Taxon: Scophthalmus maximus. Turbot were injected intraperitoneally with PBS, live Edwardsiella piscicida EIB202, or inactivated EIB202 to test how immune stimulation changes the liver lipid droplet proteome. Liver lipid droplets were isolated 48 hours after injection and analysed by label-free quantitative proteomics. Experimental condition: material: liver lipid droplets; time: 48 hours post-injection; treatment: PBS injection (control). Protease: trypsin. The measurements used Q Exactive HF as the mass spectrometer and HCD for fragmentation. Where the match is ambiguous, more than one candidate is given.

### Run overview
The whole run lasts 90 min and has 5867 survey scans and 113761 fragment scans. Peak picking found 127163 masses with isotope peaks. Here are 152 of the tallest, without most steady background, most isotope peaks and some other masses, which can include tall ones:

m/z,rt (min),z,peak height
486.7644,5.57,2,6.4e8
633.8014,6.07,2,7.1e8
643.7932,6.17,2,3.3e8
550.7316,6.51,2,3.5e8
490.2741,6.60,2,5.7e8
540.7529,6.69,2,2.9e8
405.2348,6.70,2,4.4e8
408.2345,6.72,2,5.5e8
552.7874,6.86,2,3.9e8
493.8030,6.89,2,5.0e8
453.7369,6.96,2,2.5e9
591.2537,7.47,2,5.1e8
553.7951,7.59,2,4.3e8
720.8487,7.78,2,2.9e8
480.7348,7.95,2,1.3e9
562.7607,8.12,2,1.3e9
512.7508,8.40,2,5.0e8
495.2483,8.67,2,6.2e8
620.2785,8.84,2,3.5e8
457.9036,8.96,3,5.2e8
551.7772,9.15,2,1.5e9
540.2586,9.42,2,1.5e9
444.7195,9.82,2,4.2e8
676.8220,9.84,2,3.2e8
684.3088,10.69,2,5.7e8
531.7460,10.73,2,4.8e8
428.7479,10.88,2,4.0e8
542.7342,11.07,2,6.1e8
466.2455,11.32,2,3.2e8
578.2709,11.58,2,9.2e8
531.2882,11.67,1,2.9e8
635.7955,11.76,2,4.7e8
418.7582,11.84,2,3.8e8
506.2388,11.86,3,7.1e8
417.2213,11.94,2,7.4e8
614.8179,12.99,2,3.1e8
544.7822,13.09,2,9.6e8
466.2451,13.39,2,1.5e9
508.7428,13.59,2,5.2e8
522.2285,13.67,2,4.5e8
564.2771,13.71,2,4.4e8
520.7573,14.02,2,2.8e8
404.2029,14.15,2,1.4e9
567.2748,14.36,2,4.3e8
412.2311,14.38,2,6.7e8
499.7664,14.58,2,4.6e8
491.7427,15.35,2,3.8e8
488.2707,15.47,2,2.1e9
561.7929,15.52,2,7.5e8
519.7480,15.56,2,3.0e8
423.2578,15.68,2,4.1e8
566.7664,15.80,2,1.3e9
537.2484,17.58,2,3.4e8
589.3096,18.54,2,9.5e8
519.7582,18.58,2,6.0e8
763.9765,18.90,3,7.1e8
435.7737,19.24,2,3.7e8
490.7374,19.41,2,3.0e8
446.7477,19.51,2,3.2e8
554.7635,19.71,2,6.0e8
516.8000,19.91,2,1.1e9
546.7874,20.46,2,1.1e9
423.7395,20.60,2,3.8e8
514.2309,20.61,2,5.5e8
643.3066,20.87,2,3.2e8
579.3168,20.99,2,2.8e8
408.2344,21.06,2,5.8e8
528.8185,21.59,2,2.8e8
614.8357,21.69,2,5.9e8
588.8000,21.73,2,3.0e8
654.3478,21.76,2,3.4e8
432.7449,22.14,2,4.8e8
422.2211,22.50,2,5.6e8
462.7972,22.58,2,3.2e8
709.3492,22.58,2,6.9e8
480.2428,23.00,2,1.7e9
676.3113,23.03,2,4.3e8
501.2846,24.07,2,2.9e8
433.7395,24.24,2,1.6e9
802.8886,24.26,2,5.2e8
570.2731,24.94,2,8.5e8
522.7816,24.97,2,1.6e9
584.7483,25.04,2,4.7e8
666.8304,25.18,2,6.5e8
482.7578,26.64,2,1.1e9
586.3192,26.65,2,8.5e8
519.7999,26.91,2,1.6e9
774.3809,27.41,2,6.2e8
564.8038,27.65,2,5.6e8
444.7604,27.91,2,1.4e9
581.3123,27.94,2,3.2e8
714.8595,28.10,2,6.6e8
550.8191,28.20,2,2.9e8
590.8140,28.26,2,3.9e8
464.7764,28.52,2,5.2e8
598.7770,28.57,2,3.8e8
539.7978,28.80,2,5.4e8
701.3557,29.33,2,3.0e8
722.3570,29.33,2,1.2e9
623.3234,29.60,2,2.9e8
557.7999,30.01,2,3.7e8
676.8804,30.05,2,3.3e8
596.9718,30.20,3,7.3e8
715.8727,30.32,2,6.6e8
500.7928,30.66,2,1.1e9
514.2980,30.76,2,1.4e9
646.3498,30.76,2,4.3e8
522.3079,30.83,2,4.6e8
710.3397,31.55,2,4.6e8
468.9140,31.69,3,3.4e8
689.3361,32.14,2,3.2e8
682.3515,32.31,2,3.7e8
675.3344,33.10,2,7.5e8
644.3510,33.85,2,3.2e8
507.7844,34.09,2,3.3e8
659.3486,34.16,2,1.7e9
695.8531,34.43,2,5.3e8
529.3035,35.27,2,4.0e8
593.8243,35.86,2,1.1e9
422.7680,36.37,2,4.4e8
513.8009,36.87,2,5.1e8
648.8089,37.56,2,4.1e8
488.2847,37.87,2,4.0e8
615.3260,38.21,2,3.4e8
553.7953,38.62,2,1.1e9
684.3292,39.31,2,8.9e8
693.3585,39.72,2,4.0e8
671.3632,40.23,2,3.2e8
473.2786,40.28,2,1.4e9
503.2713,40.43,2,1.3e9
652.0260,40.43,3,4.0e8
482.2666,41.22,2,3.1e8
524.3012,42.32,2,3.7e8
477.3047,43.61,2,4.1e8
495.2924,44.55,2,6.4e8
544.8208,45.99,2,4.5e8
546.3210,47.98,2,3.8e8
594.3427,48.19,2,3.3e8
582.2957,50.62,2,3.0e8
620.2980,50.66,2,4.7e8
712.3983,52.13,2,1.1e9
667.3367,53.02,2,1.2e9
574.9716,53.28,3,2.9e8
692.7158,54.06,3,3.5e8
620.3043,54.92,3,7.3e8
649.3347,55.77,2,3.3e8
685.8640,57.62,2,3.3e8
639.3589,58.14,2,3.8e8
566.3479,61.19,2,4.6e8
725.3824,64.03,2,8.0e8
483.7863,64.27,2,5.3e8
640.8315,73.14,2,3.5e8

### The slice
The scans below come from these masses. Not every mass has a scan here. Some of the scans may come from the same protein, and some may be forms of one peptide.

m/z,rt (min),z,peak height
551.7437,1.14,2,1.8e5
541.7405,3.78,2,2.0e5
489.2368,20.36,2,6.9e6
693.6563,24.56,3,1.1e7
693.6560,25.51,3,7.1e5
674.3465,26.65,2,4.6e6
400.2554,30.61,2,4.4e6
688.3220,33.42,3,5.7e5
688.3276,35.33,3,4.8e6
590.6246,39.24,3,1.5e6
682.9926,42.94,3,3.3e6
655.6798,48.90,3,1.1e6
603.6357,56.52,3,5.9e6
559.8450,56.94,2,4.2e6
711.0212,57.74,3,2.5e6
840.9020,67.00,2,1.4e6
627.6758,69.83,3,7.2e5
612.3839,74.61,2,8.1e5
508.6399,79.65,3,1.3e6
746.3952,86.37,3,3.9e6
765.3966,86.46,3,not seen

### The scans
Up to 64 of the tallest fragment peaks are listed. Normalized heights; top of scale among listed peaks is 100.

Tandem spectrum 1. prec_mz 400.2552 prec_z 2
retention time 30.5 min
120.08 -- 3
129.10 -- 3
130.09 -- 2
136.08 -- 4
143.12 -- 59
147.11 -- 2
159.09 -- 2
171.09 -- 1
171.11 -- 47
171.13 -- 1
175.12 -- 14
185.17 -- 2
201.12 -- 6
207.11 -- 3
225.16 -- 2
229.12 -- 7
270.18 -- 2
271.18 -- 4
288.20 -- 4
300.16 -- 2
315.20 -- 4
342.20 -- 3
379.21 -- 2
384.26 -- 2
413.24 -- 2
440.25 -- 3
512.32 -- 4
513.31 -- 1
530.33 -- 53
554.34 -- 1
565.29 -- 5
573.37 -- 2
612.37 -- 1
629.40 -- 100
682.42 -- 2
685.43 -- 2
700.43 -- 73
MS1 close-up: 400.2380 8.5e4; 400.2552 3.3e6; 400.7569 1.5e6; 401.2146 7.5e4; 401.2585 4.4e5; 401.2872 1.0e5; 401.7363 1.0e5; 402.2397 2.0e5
Assignment: VAVELLR (prob. 80%)
Fragment matches: [(175.12, "y1"), (288.20, "y2"), (530.33, "y4"), (629.40, "y5"), (315.20, "y5++"), (700.43, "y6"), (171.11, "b2"), (270.18, "b3"), (271.18, "y2-NH3"), (384.26, "y3-NH3"), (512.32, "y4-H2O"), (612.37, "y5-NH3"), (682.42, "y6-H2O"), (143.12, "a2"), (201.12, "internal-VE-CO"), (229.12, "internal-VE"), (300.16, "internal-AVE"), (342.20, "internal-VEL"), (413.24, "internal-AVEL")]

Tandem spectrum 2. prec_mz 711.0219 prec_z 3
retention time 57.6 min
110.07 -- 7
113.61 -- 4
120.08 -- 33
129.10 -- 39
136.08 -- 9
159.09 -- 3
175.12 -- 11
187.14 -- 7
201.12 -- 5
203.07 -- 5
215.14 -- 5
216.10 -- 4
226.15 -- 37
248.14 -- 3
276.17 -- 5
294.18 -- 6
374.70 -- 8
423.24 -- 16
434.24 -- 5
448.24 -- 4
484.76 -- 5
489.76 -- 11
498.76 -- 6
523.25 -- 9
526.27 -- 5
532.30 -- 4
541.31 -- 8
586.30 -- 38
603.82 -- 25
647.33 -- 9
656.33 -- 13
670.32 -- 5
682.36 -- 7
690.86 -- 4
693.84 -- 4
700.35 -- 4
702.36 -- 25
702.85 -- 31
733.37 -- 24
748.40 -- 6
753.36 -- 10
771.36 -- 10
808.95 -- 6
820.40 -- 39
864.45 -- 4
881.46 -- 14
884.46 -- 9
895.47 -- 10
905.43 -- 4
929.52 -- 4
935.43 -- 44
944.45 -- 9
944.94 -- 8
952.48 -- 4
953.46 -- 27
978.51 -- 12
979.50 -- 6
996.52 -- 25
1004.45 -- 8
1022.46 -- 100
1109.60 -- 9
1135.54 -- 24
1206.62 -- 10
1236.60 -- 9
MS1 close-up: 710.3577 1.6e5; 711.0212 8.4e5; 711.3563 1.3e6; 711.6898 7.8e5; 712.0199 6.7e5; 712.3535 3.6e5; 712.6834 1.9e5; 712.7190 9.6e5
Assignment: PKPPVGGDFTLSDSFYFTR (prob. 99%)
Fragment matches: [(175.12, "y1"), (276.17, "y2"), (423.24, "y3"), (586.30, "y4"), (733.37, "y5"), (820.40, "y6"), (935.43, "y7"), (1022.46, "y8"), (1135.54, "y9"), (1236.60, "y10"), (953.46, "y17++"), (226.15, "b2"), (748.40, "b8"), (374.70, "b8++"), (895.47, "b9"), (448.24, "b9++"), (996.52, "b10"), (498.76, "b10++"), (1109.60, "b11"), (656.33, "b13++"), (1004.45, "y8-H2O"), (944.45, "y17-H2O++"), (944.94, "y17-NH3++"), (978.51, "b10-H2O"), (489.76, "b10-H2O++"), (647.33, "b13-H2O++"), (187.14, "internal-TL-CO"), (201.12, "internal-LS"), (203.07, "internal-SD"), (215.14, "internal-TL"), (294.18, "internal-PPV"), (523.25, "internal-PPVGGD"), (120.08, "imm F"), (136.08, "imm Y")]

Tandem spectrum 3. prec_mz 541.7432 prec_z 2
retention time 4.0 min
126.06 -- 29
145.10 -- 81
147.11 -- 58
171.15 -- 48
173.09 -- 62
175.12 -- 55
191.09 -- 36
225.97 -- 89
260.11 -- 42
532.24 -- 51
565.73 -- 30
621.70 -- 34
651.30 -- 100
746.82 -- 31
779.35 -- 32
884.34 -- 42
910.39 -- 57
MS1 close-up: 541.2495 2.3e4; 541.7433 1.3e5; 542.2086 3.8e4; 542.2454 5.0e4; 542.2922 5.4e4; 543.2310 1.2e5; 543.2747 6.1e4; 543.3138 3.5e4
Assignment: unknown

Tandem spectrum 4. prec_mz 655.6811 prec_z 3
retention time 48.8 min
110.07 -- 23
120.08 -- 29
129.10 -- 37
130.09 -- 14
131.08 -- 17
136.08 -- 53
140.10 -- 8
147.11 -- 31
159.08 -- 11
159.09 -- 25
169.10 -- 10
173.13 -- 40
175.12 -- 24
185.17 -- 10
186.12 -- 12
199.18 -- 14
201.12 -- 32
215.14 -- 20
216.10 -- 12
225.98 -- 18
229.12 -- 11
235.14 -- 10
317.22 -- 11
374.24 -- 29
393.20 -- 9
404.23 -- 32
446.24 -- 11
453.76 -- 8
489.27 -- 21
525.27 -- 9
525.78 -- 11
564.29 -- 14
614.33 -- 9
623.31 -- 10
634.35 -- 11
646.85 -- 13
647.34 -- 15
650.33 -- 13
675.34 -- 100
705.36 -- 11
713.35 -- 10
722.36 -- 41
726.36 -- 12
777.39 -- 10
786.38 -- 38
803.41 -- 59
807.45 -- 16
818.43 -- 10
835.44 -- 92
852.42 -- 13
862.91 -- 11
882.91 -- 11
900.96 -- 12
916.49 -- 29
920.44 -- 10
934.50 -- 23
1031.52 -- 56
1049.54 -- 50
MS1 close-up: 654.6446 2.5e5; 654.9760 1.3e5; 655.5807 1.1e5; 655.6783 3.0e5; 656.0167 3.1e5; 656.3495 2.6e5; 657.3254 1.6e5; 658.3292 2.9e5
Assignment: SAIAHQGGLVDLQWDGGLK (prob. 99%)
Fragment matches: [(147.11, "y1"), (317.22, "y3"), (374.24, "y4"), (489.27, "y5"), (675.34, "y6"), (803.41, "y7"), (916.49, "y8"), (1031.52, "y9"), (159.08, "b2"), (722.36, "b8"), (835.44, "b9"), (934.50, "b10"), (1049.54, "b11"), (525.27, "b11++"), (129.10, "y1-H2O"), (130.09, "y1-NH3"), (786.38, "y7-NH3"), (393.20, "y7-H2O++"), (818.43, "b9-NH3"), (900.96, "b18-H2O++"), (131.08, "a2"), (807.45, "a9"), (201.12, "internal-DL-CO"), (229.12, "internal-DL"), (110.07, "imm H"), (159.09, "imm W")]

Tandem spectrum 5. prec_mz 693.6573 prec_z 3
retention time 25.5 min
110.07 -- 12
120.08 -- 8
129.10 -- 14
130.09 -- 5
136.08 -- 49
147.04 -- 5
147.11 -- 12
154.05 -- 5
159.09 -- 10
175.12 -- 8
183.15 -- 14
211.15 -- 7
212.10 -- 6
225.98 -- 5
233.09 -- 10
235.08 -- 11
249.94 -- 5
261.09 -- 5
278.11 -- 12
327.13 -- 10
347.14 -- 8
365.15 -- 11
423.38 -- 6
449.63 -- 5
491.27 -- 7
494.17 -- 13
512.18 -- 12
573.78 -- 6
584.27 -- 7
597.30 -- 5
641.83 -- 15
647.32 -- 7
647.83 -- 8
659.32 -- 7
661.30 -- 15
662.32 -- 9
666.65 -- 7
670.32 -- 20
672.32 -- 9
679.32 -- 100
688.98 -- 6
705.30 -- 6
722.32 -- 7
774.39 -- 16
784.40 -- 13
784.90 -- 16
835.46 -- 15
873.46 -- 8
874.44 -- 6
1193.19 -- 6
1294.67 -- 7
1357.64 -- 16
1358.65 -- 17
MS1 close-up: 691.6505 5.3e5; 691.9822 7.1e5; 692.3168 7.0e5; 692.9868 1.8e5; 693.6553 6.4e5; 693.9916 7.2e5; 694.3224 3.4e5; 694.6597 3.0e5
Assignment: YNSM(ox)PLPGGDGTVLM(ox)ETHK (prob. 99%)
Fragment matches: [(147.11, "y1"), (661.30, "y5"), (774.39, "y6"), (873.46, "y7"), (573.78, "y10++"), (1357.64, "y13"), (679.32, "y13++"), (784.40, "y15++"), (278.11, "b2"), (365.15, "b3"), (512.18, "b4"), (722.32, "b6"), (129.10, "y1-H2O"), (130.09, "y1-NH3"), (597.30, "y5-CH4SO"), (670.32, "y13-H2O++"), (261.09, "b2-NH3"), (347.14, "b3-H2O"), (494.17, "b4-H2O"), (705.30, "b6-NH3"), (672.32, "parent-CH4SO+++"), (183.15, "internal-PL-CO"), (211.15, "internal-PL"), (212.10, "internal-PGG"), (235.08, "internal-SM(ox)"), (327.13, "internal-PGGD"), (110.07, "imm H"), (136.08, "imm Y"), (784.90, "y15++ iso1"), (1358.65, "y13 iso1")]

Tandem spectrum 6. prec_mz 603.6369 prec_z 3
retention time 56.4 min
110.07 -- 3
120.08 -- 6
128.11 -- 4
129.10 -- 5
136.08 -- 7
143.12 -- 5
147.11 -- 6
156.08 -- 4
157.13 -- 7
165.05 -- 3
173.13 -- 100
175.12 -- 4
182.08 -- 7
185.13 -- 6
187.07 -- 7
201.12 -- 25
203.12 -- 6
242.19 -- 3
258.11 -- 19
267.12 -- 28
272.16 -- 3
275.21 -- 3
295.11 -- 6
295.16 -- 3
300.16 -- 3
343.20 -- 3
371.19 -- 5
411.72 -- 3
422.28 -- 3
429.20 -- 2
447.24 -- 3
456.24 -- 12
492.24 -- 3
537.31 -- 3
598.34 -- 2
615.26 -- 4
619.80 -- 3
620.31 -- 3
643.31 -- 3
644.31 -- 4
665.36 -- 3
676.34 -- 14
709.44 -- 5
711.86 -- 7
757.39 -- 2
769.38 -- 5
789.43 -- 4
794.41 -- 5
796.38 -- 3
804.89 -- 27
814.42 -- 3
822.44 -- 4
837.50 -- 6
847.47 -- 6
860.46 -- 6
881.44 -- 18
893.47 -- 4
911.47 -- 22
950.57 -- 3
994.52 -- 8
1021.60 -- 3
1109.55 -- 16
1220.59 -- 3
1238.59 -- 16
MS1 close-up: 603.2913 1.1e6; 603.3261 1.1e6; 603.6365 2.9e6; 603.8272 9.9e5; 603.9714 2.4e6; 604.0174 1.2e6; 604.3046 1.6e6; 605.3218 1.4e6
Assignment: SIADALEDLSEQDFKK (prob. 99%)
Fragment matches: [(147.11, "y1"), (275.21, "y2"), (422.28, "y3"), (537.31, "y4"), (665.36, "y5"), (794.41, "y6"), (881.44, "y7"), (994.52, "y8"), (1109.55, "y9"), (1238.59, "y10"), (619.80, "y10++"), (676.34, "y11++"), (711.86, "y12++"), (804.89, "y14++"), (201.12, "b2"), (272.16, "b3"), (129.10, "y1-H2O"), (1220.59, "y10-H2O"), (796.38, "y14-NH3++"), (173.13, "a2"), (157.13, "internal-IA-CO"), (185.13, "internal-IA"), (187.07, "internal-AD"), (258.11, "internal-EQ"), (300.16, "internal-IAD"), (371.19, "internal-IADA"), (429.20, "internal-DALE"), (120.08, "imm F")]

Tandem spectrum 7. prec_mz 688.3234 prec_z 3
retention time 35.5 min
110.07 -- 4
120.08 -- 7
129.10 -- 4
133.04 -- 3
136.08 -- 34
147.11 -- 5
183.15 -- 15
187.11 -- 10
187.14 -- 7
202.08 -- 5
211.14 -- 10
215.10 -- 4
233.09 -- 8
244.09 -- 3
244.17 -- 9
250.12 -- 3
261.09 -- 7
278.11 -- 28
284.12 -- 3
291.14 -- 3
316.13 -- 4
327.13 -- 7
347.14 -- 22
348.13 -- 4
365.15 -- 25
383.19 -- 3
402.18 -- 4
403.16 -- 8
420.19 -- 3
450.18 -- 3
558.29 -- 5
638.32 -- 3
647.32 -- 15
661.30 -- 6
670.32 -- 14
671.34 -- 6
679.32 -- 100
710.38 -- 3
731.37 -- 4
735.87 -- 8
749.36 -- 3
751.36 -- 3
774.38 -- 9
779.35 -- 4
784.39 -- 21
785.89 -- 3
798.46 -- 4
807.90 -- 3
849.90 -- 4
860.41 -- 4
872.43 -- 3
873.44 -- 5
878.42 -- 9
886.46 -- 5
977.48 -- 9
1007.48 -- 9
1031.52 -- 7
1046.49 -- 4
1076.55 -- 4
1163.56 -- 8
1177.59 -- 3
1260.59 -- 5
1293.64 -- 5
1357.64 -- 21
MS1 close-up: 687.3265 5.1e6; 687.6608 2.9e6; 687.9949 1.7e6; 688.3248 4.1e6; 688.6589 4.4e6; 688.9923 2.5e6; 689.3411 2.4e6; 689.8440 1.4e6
Relative to scan 5, the neutral mass is about 16.00 Da lighter. The peaks in common include that scan's b3, y1, y5, y6, y7, y13, y13++ and y15++.
Assignment: YNSMPLPGGDGTVLM(ox)ETHK (prob. 99%)
Fragment matches: [(147.11, "y1"), (661.30, "y5"), (774.38, "y6"), (873.44, "y7"), (1031.52, "y9"), (1260.59, "y12"), (1357.64, "y13"), (679.32, "y13++"), (735.87, "y14++"), (784.39, "y15++"), (849.90, "y16++"), (278.11, "b2"), (365.15, "b3"), (129.10, "y1-H2O"), (710.38, "y6-CH4SO"), (1293.64, "y13-CH4SO"), (647.32, "y13-CH4SO++"), (670.32, "y13-H2O++"), (261.09, "b2-NH3"), (347.14, "b3-H2O"), (250.12, "a2"), (183.15, "internal-PL-CO"), (202.08, "internal-NS"), (211.14, "internal-PL"), (316.13, "internal-SMP"), (327.13, "internal-PGGD"), (110.07, "imm H"), (136.08, "imm Y")]

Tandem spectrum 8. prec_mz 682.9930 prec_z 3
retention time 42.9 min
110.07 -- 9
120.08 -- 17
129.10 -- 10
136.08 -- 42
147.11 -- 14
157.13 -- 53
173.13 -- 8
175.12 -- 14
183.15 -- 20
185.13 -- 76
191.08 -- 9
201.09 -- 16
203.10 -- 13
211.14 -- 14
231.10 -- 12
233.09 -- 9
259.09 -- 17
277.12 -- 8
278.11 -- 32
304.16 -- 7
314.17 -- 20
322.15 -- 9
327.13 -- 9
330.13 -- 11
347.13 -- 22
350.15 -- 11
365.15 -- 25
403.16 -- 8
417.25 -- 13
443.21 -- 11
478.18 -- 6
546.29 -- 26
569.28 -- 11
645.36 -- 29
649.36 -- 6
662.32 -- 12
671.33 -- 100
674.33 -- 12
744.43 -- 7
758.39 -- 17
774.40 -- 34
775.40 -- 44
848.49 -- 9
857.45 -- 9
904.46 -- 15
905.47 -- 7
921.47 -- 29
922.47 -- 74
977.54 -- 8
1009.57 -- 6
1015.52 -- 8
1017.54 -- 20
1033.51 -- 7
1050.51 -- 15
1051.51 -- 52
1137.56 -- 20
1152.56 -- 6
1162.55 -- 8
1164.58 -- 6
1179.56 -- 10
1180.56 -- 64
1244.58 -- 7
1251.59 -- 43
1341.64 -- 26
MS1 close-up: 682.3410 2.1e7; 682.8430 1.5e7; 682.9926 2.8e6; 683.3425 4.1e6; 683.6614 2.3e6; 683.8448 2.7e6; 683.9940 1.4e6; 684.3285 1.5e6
Compared with scan 7, the neutral mass is about 15.99 Da lighter. Shared peaks include that scan's b2, b3 and y1. Moved by the same mass: that scan's y6 to 758.39, y7 to 857.45, y9 to 1015.52, y12 to 1244.58, y13 to 1341.64.
Assignment: YNSMPLPGGDGTVLMETHK (prob. 90%)
Fragment matches: [(147.11, "y1"), (758.39, "y6"), (857.45, "y7"), (1015.52, "y9"), (1244.58, "y12"), (1341.64, "y13"), (671.33, "y13++"), (278.11, "b2"), (365.15, "b3"), (129.10, "y1-H2O"), (662.32, "y13-H2O++"), (347.13, "b3-H2O"), (327.13, "internal-PGGD"), (110.07, "imm H"), (136.08, "imm Y")]
Likely interfering peptide: IAEEFEVELER (2+), giving y1 175.12, b2 185.13, y2 304.16, b3 314.17, y3 417.25, b4 443.21, y4 546.29, y6 774.40, y7 921.47, y8 1050.51, y9 1179.56

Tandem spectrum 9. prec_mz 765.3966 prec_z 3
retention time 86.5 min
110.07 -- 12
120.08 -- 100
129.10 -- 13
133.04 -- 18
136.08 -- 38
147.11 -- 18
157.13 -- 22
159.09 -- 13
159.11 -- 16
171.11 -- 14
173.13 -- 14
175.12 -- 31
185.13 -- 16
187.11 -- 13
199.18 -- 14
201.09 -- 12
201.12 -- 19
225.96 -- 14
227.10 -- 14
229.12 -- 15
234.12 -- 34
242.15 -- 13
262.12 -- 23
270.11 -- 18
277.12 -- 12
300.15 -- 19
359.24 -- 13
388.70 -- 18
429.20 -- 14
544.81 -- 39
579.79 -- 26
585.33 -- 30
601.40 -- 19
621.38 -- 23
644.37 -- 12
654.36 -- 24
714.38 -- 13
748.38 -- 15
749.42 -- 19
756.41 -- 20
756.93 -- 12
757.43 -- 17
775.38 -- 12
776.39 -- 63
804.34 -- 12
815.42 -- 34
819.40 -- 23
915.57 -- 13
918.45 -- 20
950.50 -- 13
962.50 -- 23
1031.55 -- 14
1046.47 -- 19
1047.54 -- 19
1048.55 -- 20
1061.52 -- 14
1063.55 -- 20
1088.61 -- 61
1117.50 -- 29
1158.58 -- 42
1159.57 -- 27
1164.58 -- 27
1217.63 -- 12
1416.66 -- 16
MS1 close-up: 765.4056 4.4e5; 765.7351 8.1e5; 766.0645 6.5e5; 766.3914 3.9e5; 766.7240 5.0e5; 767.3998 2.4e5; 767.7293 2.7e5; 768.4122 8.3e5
Assignment: (cam)-GFLEVTDVLVTTFTEPEALR (prob. 35%)
Fragment matches: [(175.12, "y1"), (359.24, "y3"), (585.33, "y5"), (714.38, "y6"), (815.42, "y7"), (962.50, "y8"), (1063.55, "y9"), (1164.58, "y10"), (262.12, "b2"), (819.40, "b7"), (918.45, "b8"), (1031.55, "b9"), (234.12, "a2"), (120.08, "imm F")]

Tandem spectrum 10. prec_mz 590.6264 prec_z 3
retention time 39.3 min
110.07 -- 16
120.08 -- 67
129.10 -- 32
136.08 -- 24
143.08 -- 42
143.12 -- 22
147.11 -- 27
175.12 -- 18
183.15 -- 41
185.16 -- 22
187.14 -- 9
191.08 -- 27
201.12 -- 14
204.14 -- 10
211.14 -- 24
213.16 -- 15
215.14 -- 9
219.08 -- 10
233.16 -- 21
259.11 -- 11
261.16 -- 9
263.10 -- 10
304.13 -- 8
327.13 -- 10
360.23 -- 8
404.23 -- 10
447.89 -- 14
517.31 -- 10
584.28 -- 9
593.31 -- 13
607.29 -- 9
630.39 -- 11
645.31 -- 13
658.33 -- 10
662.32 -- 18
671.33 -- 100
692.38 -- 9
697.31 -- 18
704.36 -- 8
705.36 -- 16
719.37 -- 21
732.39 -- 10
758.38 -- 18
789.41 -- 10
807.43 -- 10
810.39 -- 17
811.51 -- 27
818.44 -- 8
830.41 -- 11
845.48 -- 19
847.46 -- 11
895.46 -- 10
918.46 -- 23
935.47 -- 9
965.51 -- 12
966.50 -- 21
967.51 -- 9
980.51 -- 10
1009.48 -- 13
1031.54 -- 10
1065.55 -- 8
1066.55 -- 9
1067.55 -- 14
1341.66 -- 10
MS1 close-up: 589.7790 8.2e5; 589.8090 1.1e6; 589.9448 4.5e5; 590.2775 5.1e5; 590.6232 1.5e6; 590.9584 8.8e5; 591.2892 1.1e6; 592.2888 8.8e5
Against scan 8, the neutral mass is about 277.10 Da lighter. The peaks in common include that scan's y1, y6, y13 and y13++.
Assignment: SMPLPGGDGTVLMETHK (prob. 75%)
Fragment matches: [(147.11, "y1"), (645.31, "y5"), (758.38, "y6"), (1341.66, "y13"), (671.33, "y13++"), (219.08, "b2"), (129.10, "y1-H2O"), (662.32, "y13-H2O++"), (191.08, "a2"), (327.13, "internal-PGGD"), (110.07, "imm H")]

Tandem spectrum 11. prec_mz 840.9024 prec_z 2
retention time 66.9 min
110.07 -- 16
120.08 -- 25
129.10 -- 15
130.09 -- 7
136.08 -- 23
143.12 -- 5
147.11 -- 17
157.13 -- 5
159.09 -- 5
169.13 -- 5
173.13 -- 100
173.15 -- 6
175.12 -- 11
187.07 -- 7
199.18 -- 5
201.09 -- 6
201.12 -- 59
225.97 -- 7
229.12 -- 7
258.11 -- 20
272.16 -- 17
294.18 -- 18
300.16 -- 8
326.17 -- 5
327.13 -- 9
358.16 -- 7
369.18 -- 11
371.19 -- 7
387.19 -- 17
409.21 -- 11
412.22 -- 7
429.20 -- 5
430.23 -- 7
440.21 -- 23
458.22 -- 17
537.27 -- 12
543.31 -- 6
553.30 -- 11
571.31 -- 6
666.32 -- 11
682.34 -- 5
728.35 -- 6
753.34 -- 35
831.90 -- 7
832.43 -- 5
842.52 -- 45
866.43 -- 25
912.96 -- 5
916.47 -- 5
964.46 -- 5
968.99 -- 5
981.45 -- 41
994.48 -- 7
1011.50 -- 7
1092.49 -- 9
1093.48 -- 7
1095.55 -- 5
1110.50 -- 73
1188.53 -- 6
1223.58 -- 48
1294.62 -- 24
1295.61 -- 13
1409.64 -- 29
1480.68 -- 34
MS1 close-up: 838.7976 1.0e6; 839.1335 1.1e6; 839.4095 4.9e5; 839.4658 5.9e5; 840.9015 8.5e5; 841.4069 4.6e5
Against scan 6, this peptide measures about 128.10 Da lighter. Shared peaks include that scan's b2, b3 and y1. Moved by the same mass: scan 6's y3 to 294.18 (y2 here), y4 to 409.21 (y3 here), y5 to 537.27 (y4 here), y6 to 666.32 (y5 here), y7 to 753.34 (y6 here).
Assignment: SIADALEDLSEQDFK (prob. 99%)
Fragment matches: [(147.11, "y1"), (294.18, "y2"), (409.21, "y3"), (537.27, "y4"), (666.32, "y5"), (753.34, "y6"), (866.43, "y7"), (981.45, "y8"), (1110.50, "y9"), (1223.58, "y10"), (1294.62, "y11"), (1409.64, "y12"), (1480.68, "y13"), (201.12, "b2"), (272.16, "b3"), (387.19, "b4"), (458.22, "b5"), (571.31, "b6"), (129.10, "y1-H2O"), (130.09, "y1-NH3"), (1092.49, "y9-H2O"), (1093.48, "y9-NH3"), (369.18, "b4-H2O"), (440.21, "b5-H2O"), (553.30, "b6-H2O"), (682.34, "b7-H2O"), (173.13, "a2"), (430.23, "a5"), (831.90, "parent-H2O++"), (187.07, "internal-AD"), (229.12, "internal-DL"), (258.11, "internal-EQ"), (300.16, "internal-IAD"), (358.16, "internal-LED"), (371.19, "internal-IADA"), (429.20, "internal-DALE"), (120.08, "imm F")]

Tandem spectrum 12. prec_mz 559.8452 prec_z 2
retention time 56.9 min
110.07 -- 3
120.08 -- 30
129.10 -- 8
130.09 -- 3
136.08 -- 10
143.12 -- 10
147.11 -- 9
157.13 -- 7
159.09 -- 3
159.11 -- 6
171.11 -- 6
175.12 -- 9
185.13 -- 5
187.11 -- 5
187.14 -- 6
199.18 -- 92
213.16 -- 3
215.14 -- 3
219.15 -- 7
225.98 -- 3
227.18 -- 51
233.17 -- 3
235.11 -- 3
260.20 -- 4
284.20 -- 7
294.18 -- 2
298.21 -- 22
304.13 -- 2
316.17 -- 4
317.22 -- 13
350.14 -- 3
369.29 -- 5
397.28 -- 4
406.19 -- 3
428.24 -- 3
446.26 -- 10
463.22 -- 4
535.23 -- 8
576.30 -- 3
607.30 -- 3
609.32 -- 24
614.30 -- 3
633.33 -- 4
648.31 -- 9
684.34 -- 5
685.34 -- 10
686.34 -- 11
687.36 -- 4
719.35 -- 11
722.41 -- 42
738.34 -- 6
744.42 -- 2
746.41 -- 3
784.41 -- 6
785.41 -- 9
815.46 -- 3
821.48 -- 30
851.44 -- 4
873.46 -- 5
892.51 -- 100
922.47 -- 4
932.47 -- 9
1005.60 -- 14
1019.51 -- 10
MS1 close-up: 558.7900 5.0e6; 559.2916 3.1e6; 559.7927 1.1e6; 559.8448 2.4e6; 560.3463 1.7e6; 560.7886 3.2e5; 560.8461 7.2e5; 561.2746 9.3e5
Assignment: LLAVLYEGLK (prob. 99%)
Fragment matches: [(147.11, "y1"), (260.20, "y2"), (317.22, "y3"), (446.26, "y4"), (609.32, "y5"), (722.41, "y6"), (821.48, "y7"), (892.51, "y8"), (1005.60, "y9"), (227.18, "b2"), (298.21, "b3"), (397.28, "b4"), (129.10, "y1-H2O"), (130.09, "y1-NH3"), (199.18, "a2"), (369.29, "a4"), (143.12, "internal-AV-CO"), (157.13, "internal-LA-CO"), (171.11, "internal-AV"), (185.13, "internal-LA"), (213.16, "internal-VL"), (284.20, "internal-LAV"), (350.14, "internal-YEG"), (463.22, "internal-LYEG"), (136.08, "imm Y")]

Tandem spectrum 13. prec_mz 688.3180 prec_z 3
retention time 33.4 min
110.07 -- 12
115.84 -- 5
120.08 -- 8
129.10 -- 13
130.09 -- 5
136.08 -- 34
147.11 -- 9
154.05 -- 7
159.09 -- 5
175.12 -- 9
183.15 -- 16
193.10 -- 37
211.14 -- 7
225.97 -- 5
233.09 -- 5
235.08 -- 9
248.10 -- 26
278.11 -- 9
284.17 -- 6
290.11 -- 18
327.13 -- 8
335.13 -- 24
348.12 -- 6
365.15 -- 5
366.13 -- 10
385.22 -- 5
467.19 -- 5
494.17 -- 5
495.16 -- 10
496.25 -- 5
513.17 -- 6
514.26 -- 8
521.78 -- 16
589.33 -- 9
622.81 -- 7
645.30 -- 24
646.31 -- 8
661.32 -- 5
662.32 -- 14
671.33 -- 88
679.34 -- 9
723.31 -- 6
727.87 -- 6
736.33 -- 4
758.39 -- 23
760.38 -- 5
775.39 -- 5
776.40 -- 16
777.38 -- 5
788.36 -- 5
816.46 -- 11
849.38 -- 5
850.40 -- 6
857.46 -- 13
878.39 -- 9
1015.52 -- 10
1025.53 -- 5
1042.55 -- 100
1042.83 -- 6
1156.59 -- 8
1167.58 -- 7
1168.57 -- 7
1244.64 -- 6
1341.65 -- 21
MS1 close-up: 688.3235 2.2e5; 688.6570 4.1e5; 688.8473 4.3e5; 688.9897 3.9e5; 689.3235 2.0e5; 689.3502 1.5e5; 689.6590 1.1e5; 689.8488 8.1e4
The same precursor as scan 7, but 2 min earlier. A modification may sit on another residue here, which would move the fragments between the two sites. The peaks in common include that scan's b2, b3 and y1.
Assignment: YNSM(ox)PLPGGDGTVLMETHK (prob. 90%)
Fragment matches: [(147.11, "y1"), (284.17, "y2"), (385.22, "y3"), (514.26, "y4"), (645.30, "y5"), (758.39, "y6"), (857.46, "y7"), (1015.52, "y9"), (622.81, "y12++"), (1341.65, "y13"), (671.33, "y13++"), (727.87, "y14++"), (776.40, "y15++"), (278.11, "b2"), (365.15, "b3"), (129.10, "y1-H2O"), (130.09, "y1-NH3"), (496.25, "y4-H2O"), (662.32, "y13-H2O++"), (348.12, "b3-NH3"), (494.17, "b4-H2O"), (495.16, "b4-NH3"), (183.15, "internal-PL-CO"), (211.14, "internal-PL"), (235.08, "internal-SM(ox)"), (327.13, "internal-PGGD"), (110.07, "imm H"), (136.08, "imm Y")]

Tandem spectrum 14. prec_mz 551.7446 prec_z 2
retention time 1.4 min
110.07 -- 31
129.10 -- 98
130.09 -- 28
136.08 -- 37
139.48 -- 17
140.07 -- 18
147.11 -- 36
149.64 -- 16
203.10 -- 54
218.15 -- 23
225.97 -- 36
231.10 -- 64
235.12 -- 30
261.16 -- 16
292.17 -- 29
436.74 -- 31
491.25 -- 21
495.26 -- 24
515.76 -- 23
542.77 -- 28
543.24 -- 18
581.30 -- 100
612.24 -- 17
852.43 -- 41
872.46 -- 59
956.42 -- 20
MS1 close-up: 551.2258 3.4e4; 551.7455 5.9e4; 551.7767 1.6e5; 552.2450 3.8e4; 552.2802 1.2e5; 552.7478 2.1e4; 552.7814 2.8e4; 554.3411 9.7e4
Assignment: unknown

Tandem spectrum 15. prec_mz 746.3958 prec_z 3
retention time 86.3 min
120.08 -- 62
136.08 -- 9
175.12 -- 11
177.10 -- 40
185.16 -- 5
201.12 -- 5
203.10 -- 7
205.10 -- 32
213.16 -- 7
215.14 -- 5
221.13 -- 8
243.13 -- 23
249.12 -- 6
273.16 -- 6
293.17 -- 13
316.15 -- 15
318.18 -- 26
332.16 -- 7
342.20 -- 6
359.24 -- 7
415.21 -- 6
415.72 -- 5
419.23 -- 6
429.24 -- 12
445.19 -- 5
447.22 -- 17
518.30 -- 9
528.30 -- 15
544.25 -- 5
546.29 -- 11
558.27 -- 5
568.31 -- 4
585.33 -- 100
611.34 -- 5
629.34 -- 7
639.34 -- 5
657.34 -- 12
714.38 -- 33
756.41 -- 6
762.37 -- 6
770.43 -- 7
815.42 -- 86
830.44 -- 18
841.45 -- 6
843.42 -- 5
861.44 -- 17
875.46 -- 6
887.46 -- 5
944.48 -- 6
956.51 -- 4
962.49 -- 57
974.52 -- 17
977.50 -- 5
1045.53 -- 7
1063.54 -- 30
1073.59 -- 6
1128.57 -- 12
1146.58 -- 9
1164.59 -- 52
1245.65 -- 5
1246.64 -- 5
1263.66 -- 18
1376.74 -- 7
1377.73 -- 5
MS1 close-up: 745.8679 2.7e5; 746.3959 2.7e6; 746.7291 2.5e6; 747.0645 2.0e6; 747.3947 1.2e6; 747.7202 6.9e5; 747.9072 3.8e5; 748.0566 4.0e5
Assignment: GFLEVTDVLVTTFTEPEALR (prob. 99%)
Fragment matches: [(175.12, "y1"), (359.24, "y3"), (585.33, "y5"), (293.17, "y5++"), (714.38, "y6"), (815.42, "y7"), (962.49, "y8"), (1063.54, "y9"), (1164.59, "y10"), (1263.66, "y11"), (1376.74, "y12"), (205.10, "b2"), (318.18, "b3"), (447.22, "b4"), (546.29, "b5"), (762.37, "b7"), (861.44, "b8"), (974.52, "b9"), (1073.59, "b10"), (568.31, "y5-NH3"), (944.48, "y8-H2O"), (1045.53, "y9-H2O"), (1146.58, "y10-H2O"), (1245.65, "y11-H2O"), (1246.64, "y11-NH3"), (887.46, "y16-NH3++"), (843.42, "b8-H2O"), (956.51, "b9-H2O"), (177.10, "a2"), (419.23, "a4"), (518.30, "a5"), (185.16, "internal-VL-CO"), (201.12, "internal-VT"), (203.10, "internal-TT"), (213.16, "internal-VL"), (215.14, "internal-LE-CO"), (221.13, "internal-TF-CO"), (243.13, "internal-LE"), (249.12, "internal-TF"), (316.15, "internal-VTD"), (342.20, "internal-LEV"), (429.24, "internal-TDVL"), (120.08, "imm F")]

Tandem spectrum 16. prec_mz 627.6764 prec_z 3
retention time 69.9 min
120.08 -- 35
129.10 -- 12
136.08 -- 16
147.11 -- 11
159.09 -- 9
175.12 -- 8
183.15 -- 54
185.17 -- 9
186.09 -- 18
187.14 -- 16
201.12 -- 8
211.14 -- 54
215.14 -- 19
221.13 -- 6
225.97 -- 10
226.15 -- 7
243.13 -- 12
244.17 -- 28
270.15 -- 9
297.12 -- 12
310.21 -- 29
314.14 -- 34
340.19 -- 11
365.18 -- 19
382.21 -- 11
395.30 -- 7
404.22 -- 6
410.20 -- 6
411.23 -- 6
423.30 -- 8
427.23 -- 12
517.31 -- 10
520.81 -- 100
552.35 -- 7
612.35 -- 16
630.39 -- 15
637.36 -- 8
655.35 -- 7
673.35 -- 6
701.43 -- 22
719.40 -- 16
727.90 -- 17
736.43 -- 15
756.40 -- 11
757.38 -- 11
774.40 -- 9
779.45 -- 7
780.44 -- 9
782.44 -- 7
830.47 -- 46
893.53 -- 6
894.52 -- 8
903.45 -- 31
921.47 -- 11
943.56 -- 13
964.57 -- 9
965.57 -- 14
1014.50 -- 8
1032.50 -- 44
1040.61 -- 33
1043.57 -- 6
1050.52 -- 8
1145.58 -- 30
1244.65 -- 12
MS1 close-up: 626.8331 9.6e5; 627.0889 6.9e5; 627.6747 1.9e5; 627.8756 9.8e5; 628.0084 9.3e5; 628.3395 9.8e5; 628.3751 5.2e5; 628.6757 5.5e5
Assignment: no peptide assigned
Seems to contain ions of: LTPLEALLQTR (2+), giving y1 175.12, b2 215.14, y3 404.22, y4 517.31, y5 630.39, y6 701.43, y7 830.47, y8 943.56, y9 1040.61

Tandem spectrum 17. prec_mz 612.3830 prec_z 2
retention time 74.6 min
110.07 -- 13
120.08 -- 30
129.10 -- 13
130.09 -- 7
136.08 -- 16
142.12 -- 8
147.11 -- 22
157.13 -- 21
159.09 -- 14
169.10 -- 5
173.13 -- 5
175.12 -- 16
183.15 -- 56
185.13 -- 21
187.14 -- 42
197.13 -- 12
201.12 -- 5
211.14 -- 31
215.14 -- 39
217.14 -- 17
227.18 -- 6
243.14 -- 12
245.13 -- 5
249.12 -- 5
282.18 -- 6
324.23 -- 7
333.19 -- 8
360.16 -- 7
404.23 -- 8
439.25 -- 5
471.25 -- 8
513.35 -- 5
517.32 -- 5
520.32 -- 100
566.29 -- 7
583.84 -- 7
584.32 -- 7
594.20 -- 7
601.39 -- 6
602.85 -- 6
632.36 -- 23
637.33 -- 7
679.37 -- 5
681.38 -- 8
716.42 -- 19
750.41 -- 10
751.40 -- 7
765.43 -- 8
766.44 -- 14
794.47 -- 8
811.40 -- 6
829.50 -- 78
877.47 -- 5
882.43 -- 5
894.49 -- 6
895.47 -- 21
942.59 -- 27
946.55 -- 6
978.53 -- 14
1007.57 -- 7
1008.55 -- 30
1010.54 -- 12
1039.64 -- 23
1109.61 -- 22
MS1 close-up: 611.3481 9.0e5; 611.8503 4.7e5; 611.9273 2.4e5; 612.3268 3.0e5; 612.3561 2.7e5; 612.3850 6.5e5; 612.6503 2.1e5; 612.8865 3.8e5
Assignment: IAPILDELLVK (prob. 99%)
Fragment matches: [(147.11, "y1"), (601.39, "y5"), (716.42, "y6"), (829.50, "y7"), (942.59, "y8"), (1039.64, "y9"), (520.32, "y9++"), (185.13, "b2"), (282.18, "b3"), (129.10, "y1-H2O"), (130.09, "y1-NH3"), (157.13, "a2"), (324.23, "internal-PIL"), (439.25, "internal-PILD"), (471.25, "internal-ILDE"), (681.38, "internal-PILDEL")]

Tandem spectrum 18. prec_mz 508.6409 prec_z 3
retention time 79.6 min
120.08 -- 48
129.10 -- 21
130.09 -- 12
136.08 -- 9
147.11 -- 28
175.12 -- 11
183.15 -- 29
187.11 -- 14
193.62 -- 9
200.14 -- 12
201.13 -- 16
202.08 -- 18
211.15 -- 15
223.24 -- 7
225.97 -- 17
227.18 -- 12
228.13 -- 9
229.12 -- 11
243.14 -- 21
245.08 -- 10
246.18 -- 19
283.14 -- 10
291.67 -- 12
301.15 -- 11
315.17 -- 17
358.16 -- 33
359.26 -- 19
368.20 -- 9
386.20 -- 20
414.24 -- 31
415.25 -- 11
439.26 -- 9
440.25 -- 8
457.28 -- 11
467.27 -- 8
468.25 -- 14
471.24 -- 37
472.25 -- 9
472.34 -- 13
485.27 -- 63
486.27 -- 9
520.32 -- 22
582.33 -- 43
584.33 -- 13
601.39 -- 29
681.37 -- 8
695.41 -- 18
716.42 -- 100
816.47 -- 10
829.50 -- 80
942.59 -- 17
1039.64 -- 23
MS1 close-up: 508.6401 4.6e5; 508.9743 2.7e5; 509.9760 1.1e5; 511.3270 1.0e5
Compared with scan 17, this peptide measures about 300.15 Da heavier. The peaks in common include scan 17's y1, y5, y6, y7, y8, y9 and y9++. Shifted by that mass: that scan's b2 to 485.27 (b5 here), b3 to 582.33 (b6 here).
Assignment: VSNIAPILDELLVK (prob. 99%)
Fragment matches: [(147.11, "y1"), (246.18, "y2"), (359.26, "y3"), (601.39, "y5"), (716.42, "y6"), (829.50, "y7"), (415.25, "y7++"), (942.59, "y8"), (1039.64, "y9"), (520.32, "y9++"), (187.11, "b2"), (301.15, "b3"), (414.24, "b4"), (485.27, "b5"), (582.33, "b6"), (695.41, "b7"), (129.10, "y1-H2O"), (130.09, "y1-NH3"), (283.14, "b3-H2O"), (467.27, "b5-H2O"), (468.25, "b5-NH3"), (457.28, "a5"), (183.15, "internal-PI-CO"), (200.14, "internal-NI-CO"), (201.13, "internal-LD-CO"), (202.08, "internal-SN"), (211.15, "internal-PI"), (227.18, "internal-IL"), (228.13, "internal-NI"), (229.12, "internal-LD"), (245.08, "internal-DE"), (315.17, "internal-SNI"), (358.16, "internal-LDE"), (439.26, "internal-PILD"), (471.24, "internal-ILDE")]

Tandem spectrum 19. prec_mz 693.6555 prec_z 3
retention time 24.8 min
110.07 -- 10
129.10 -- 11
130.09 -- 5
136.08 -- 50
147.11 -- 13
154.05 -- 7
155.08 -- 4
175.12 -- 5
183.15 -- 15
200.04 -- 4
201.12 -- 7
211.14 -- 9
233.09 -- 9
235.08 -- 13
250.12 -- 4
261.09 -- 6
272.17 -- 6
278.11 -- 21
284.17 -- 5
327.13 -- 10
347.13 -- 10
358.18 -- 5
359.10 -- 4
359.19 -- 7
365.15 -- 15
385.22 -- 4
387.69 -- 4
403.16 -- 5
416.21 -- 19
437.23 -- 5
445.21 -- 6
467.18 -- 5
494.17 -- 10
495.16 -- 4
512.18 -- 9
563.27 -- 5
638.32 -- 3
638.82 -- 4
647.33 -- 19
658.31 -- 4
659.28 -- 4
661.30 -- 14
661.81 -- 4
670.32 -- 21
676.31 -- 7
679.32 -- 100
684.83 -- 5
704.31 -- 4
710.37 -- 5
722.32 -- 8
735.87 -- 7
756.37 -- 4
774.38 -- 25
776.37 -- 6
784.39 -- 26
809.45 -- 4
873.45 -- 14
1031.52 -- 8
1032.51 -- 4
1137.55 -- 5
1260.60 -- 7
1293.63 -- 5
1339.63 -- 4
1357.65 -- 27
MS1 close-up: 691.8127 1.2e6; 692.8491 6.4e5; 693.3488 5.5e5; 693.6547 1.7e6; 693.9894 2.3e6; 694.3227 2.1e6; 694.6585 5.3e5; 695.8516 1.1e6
The same precursor as scan 5. Shared peaks include that scan's b6, y1, y5, y6, y7, y13, y13++ and y15++.
Assignment: YNSM(ox)PLPGGDGTVLM(ox)ETHK (prob. 99%)
Fragment matches: [(147.11, "y1"), (284.17, "y2"), (385.22, "y3"), (661.30, "y5"), (774.38, "y6"), (387.69, "y6++"), (873.45, "y7"), (437.23, "y7++"), (1031.52, "y9"), (1260.60, "y12"), (1357.65, "y13"), (679.32, "y13++"), (735.87, "y14++"), (784.39, "y15++"), (278.11, "b2"), (365.15, "b3"), (512.18, "b4"), (722.32, "b6"), (129.10, "y1-H2O"), (130.09, "y1-NH3"), (756.37, "y6-H2O"), (809.45, "y7-CH4SO"), (1339.63, "y13-H2O"), (647.33, "y13-CH4SO++"), (670.32, "y13-H2O++"), (261.09, "b2-NH3"), (347.13, "b3-H2O"), (494.17, "b4-H2O"), (658.31, "b6-CH4SO"), (704.31, "b6-H2O"), (250.12, "a2"), (155.08, "internal-PG"), (183.15, "internal-PL-CO"), (201.12, "internal-TV"), (211.14, "internal-PL"), (235.08, "internal-SM(ox)"), (327.13, "internal-PGGD"), (358.18, "internal-M(ox)PL"), (445.21, "internal-SM(ox)PL"), (110.07, "imm H"), (136.08, "imm Y")]

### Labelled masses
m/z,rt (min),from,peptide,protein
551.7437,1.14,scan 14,not assigned,-
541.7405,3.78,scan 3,not assigned,-
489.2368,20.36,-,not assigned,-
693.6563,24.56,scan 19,YNSM(ox)PLPGGDGTVLM(ox)ETHK,Copper transport protein (A0A2U9CDU7)
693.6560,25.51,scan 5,YNSM(ox)PLPGGDGTVLM(ox)ETHK,Copper transport protein (A0A2U9CDU7)
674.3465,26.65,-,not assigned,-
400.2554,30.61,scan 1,VAVELLR (uncertain),"DnaJ-like subfamily C member 28 (A0A6A4TH76), if the peptide is right"
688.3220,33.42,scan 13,YNSM(ox)PLPGGDGTVLMETHK,Copper transport protein (A0A2U9CDU7)
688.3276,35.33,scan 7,YNSMPLPGGDGTVLM(ox)ETHK,Copper transport protein (A0A2U9CDU7)
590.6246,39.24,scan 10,SMPLPGGDGTVLMETHK (uncertain),"Copper transport protein (A0A2U9CDU7), if the peptide is right"
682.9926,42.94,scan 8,YNSMPLPGGDGTVLMETHK,Copper transport protein (A0A2U9CDU7)
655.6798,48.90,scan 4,SAIAHQGGLVDLQWDGGLK,Putative glycerol-3-phosphate acyltransferase 3-like (A0A2U9BVA1)
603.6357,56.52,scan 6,SIADALEDLSEQDFKK,DnaJ-like subfamily C member 28 (A0A6A4TH76)
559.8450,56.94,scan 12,LLAVLYEGLK,Copper transport protein (A0A2U9CDU7)
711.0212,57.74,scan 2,PKPPVGGDFTLSDSFYFTR,Putative glycerol-3-phosphate acyltransferase 3-like (A0A2U9BVA1)
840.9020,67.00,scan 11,SIADALEDLSEQDFK,DnaJ-like subfamily C member 28 (A0A6A4TH76)
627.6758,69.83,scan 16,not assigned,-
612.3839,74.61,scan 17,IAPILDELLVK,DnaJ-like subfamily C member 28 (A0A6A4TH76)
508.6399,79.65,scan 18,VSNIAPILDELLVK,DnaJ-like subfamily C member 28 (A0A6A4TH76)
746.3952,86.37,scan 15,GFLEVTDVLVTTFTEPEALR,DnaJ-like subfamily C member 28 (A0A6A4TH76)
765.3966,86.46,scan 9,(cam)-GFLEVTDVLVTTFTEPEALR (only a guess),"DnaJ-like subfamily C member 28 (A0A6A4TH76), if the peptide is right"

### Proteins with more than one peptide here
- Scans 2 and 4: 2 peptides of Putative glycerol-3-phosphate acyltransferase 3-like (SMAX5B_010388, A0A2U9BVA1). These scans cover residues 182-200 and 488-506 of its 537 residues.
- Scans 5, 7, 8, 12, 13 and 19: 2 peptides of Copper transport protein (SMAX5B_006867, A0A2U9CDU7). These scans cover residues 75-84 and 100-118 of its 187 residues. Scan 10 may belong here too.
- Scans 6, 11, 15, 17 and 18: 5 peptides of DnaJ-like subfamily C member 28 (F2P81_002566, A0A6A4TH76). These scans cover residues 4-19, 42-61 and 103-116 of its 617 residues. Scans 1 and 9 may belong here too.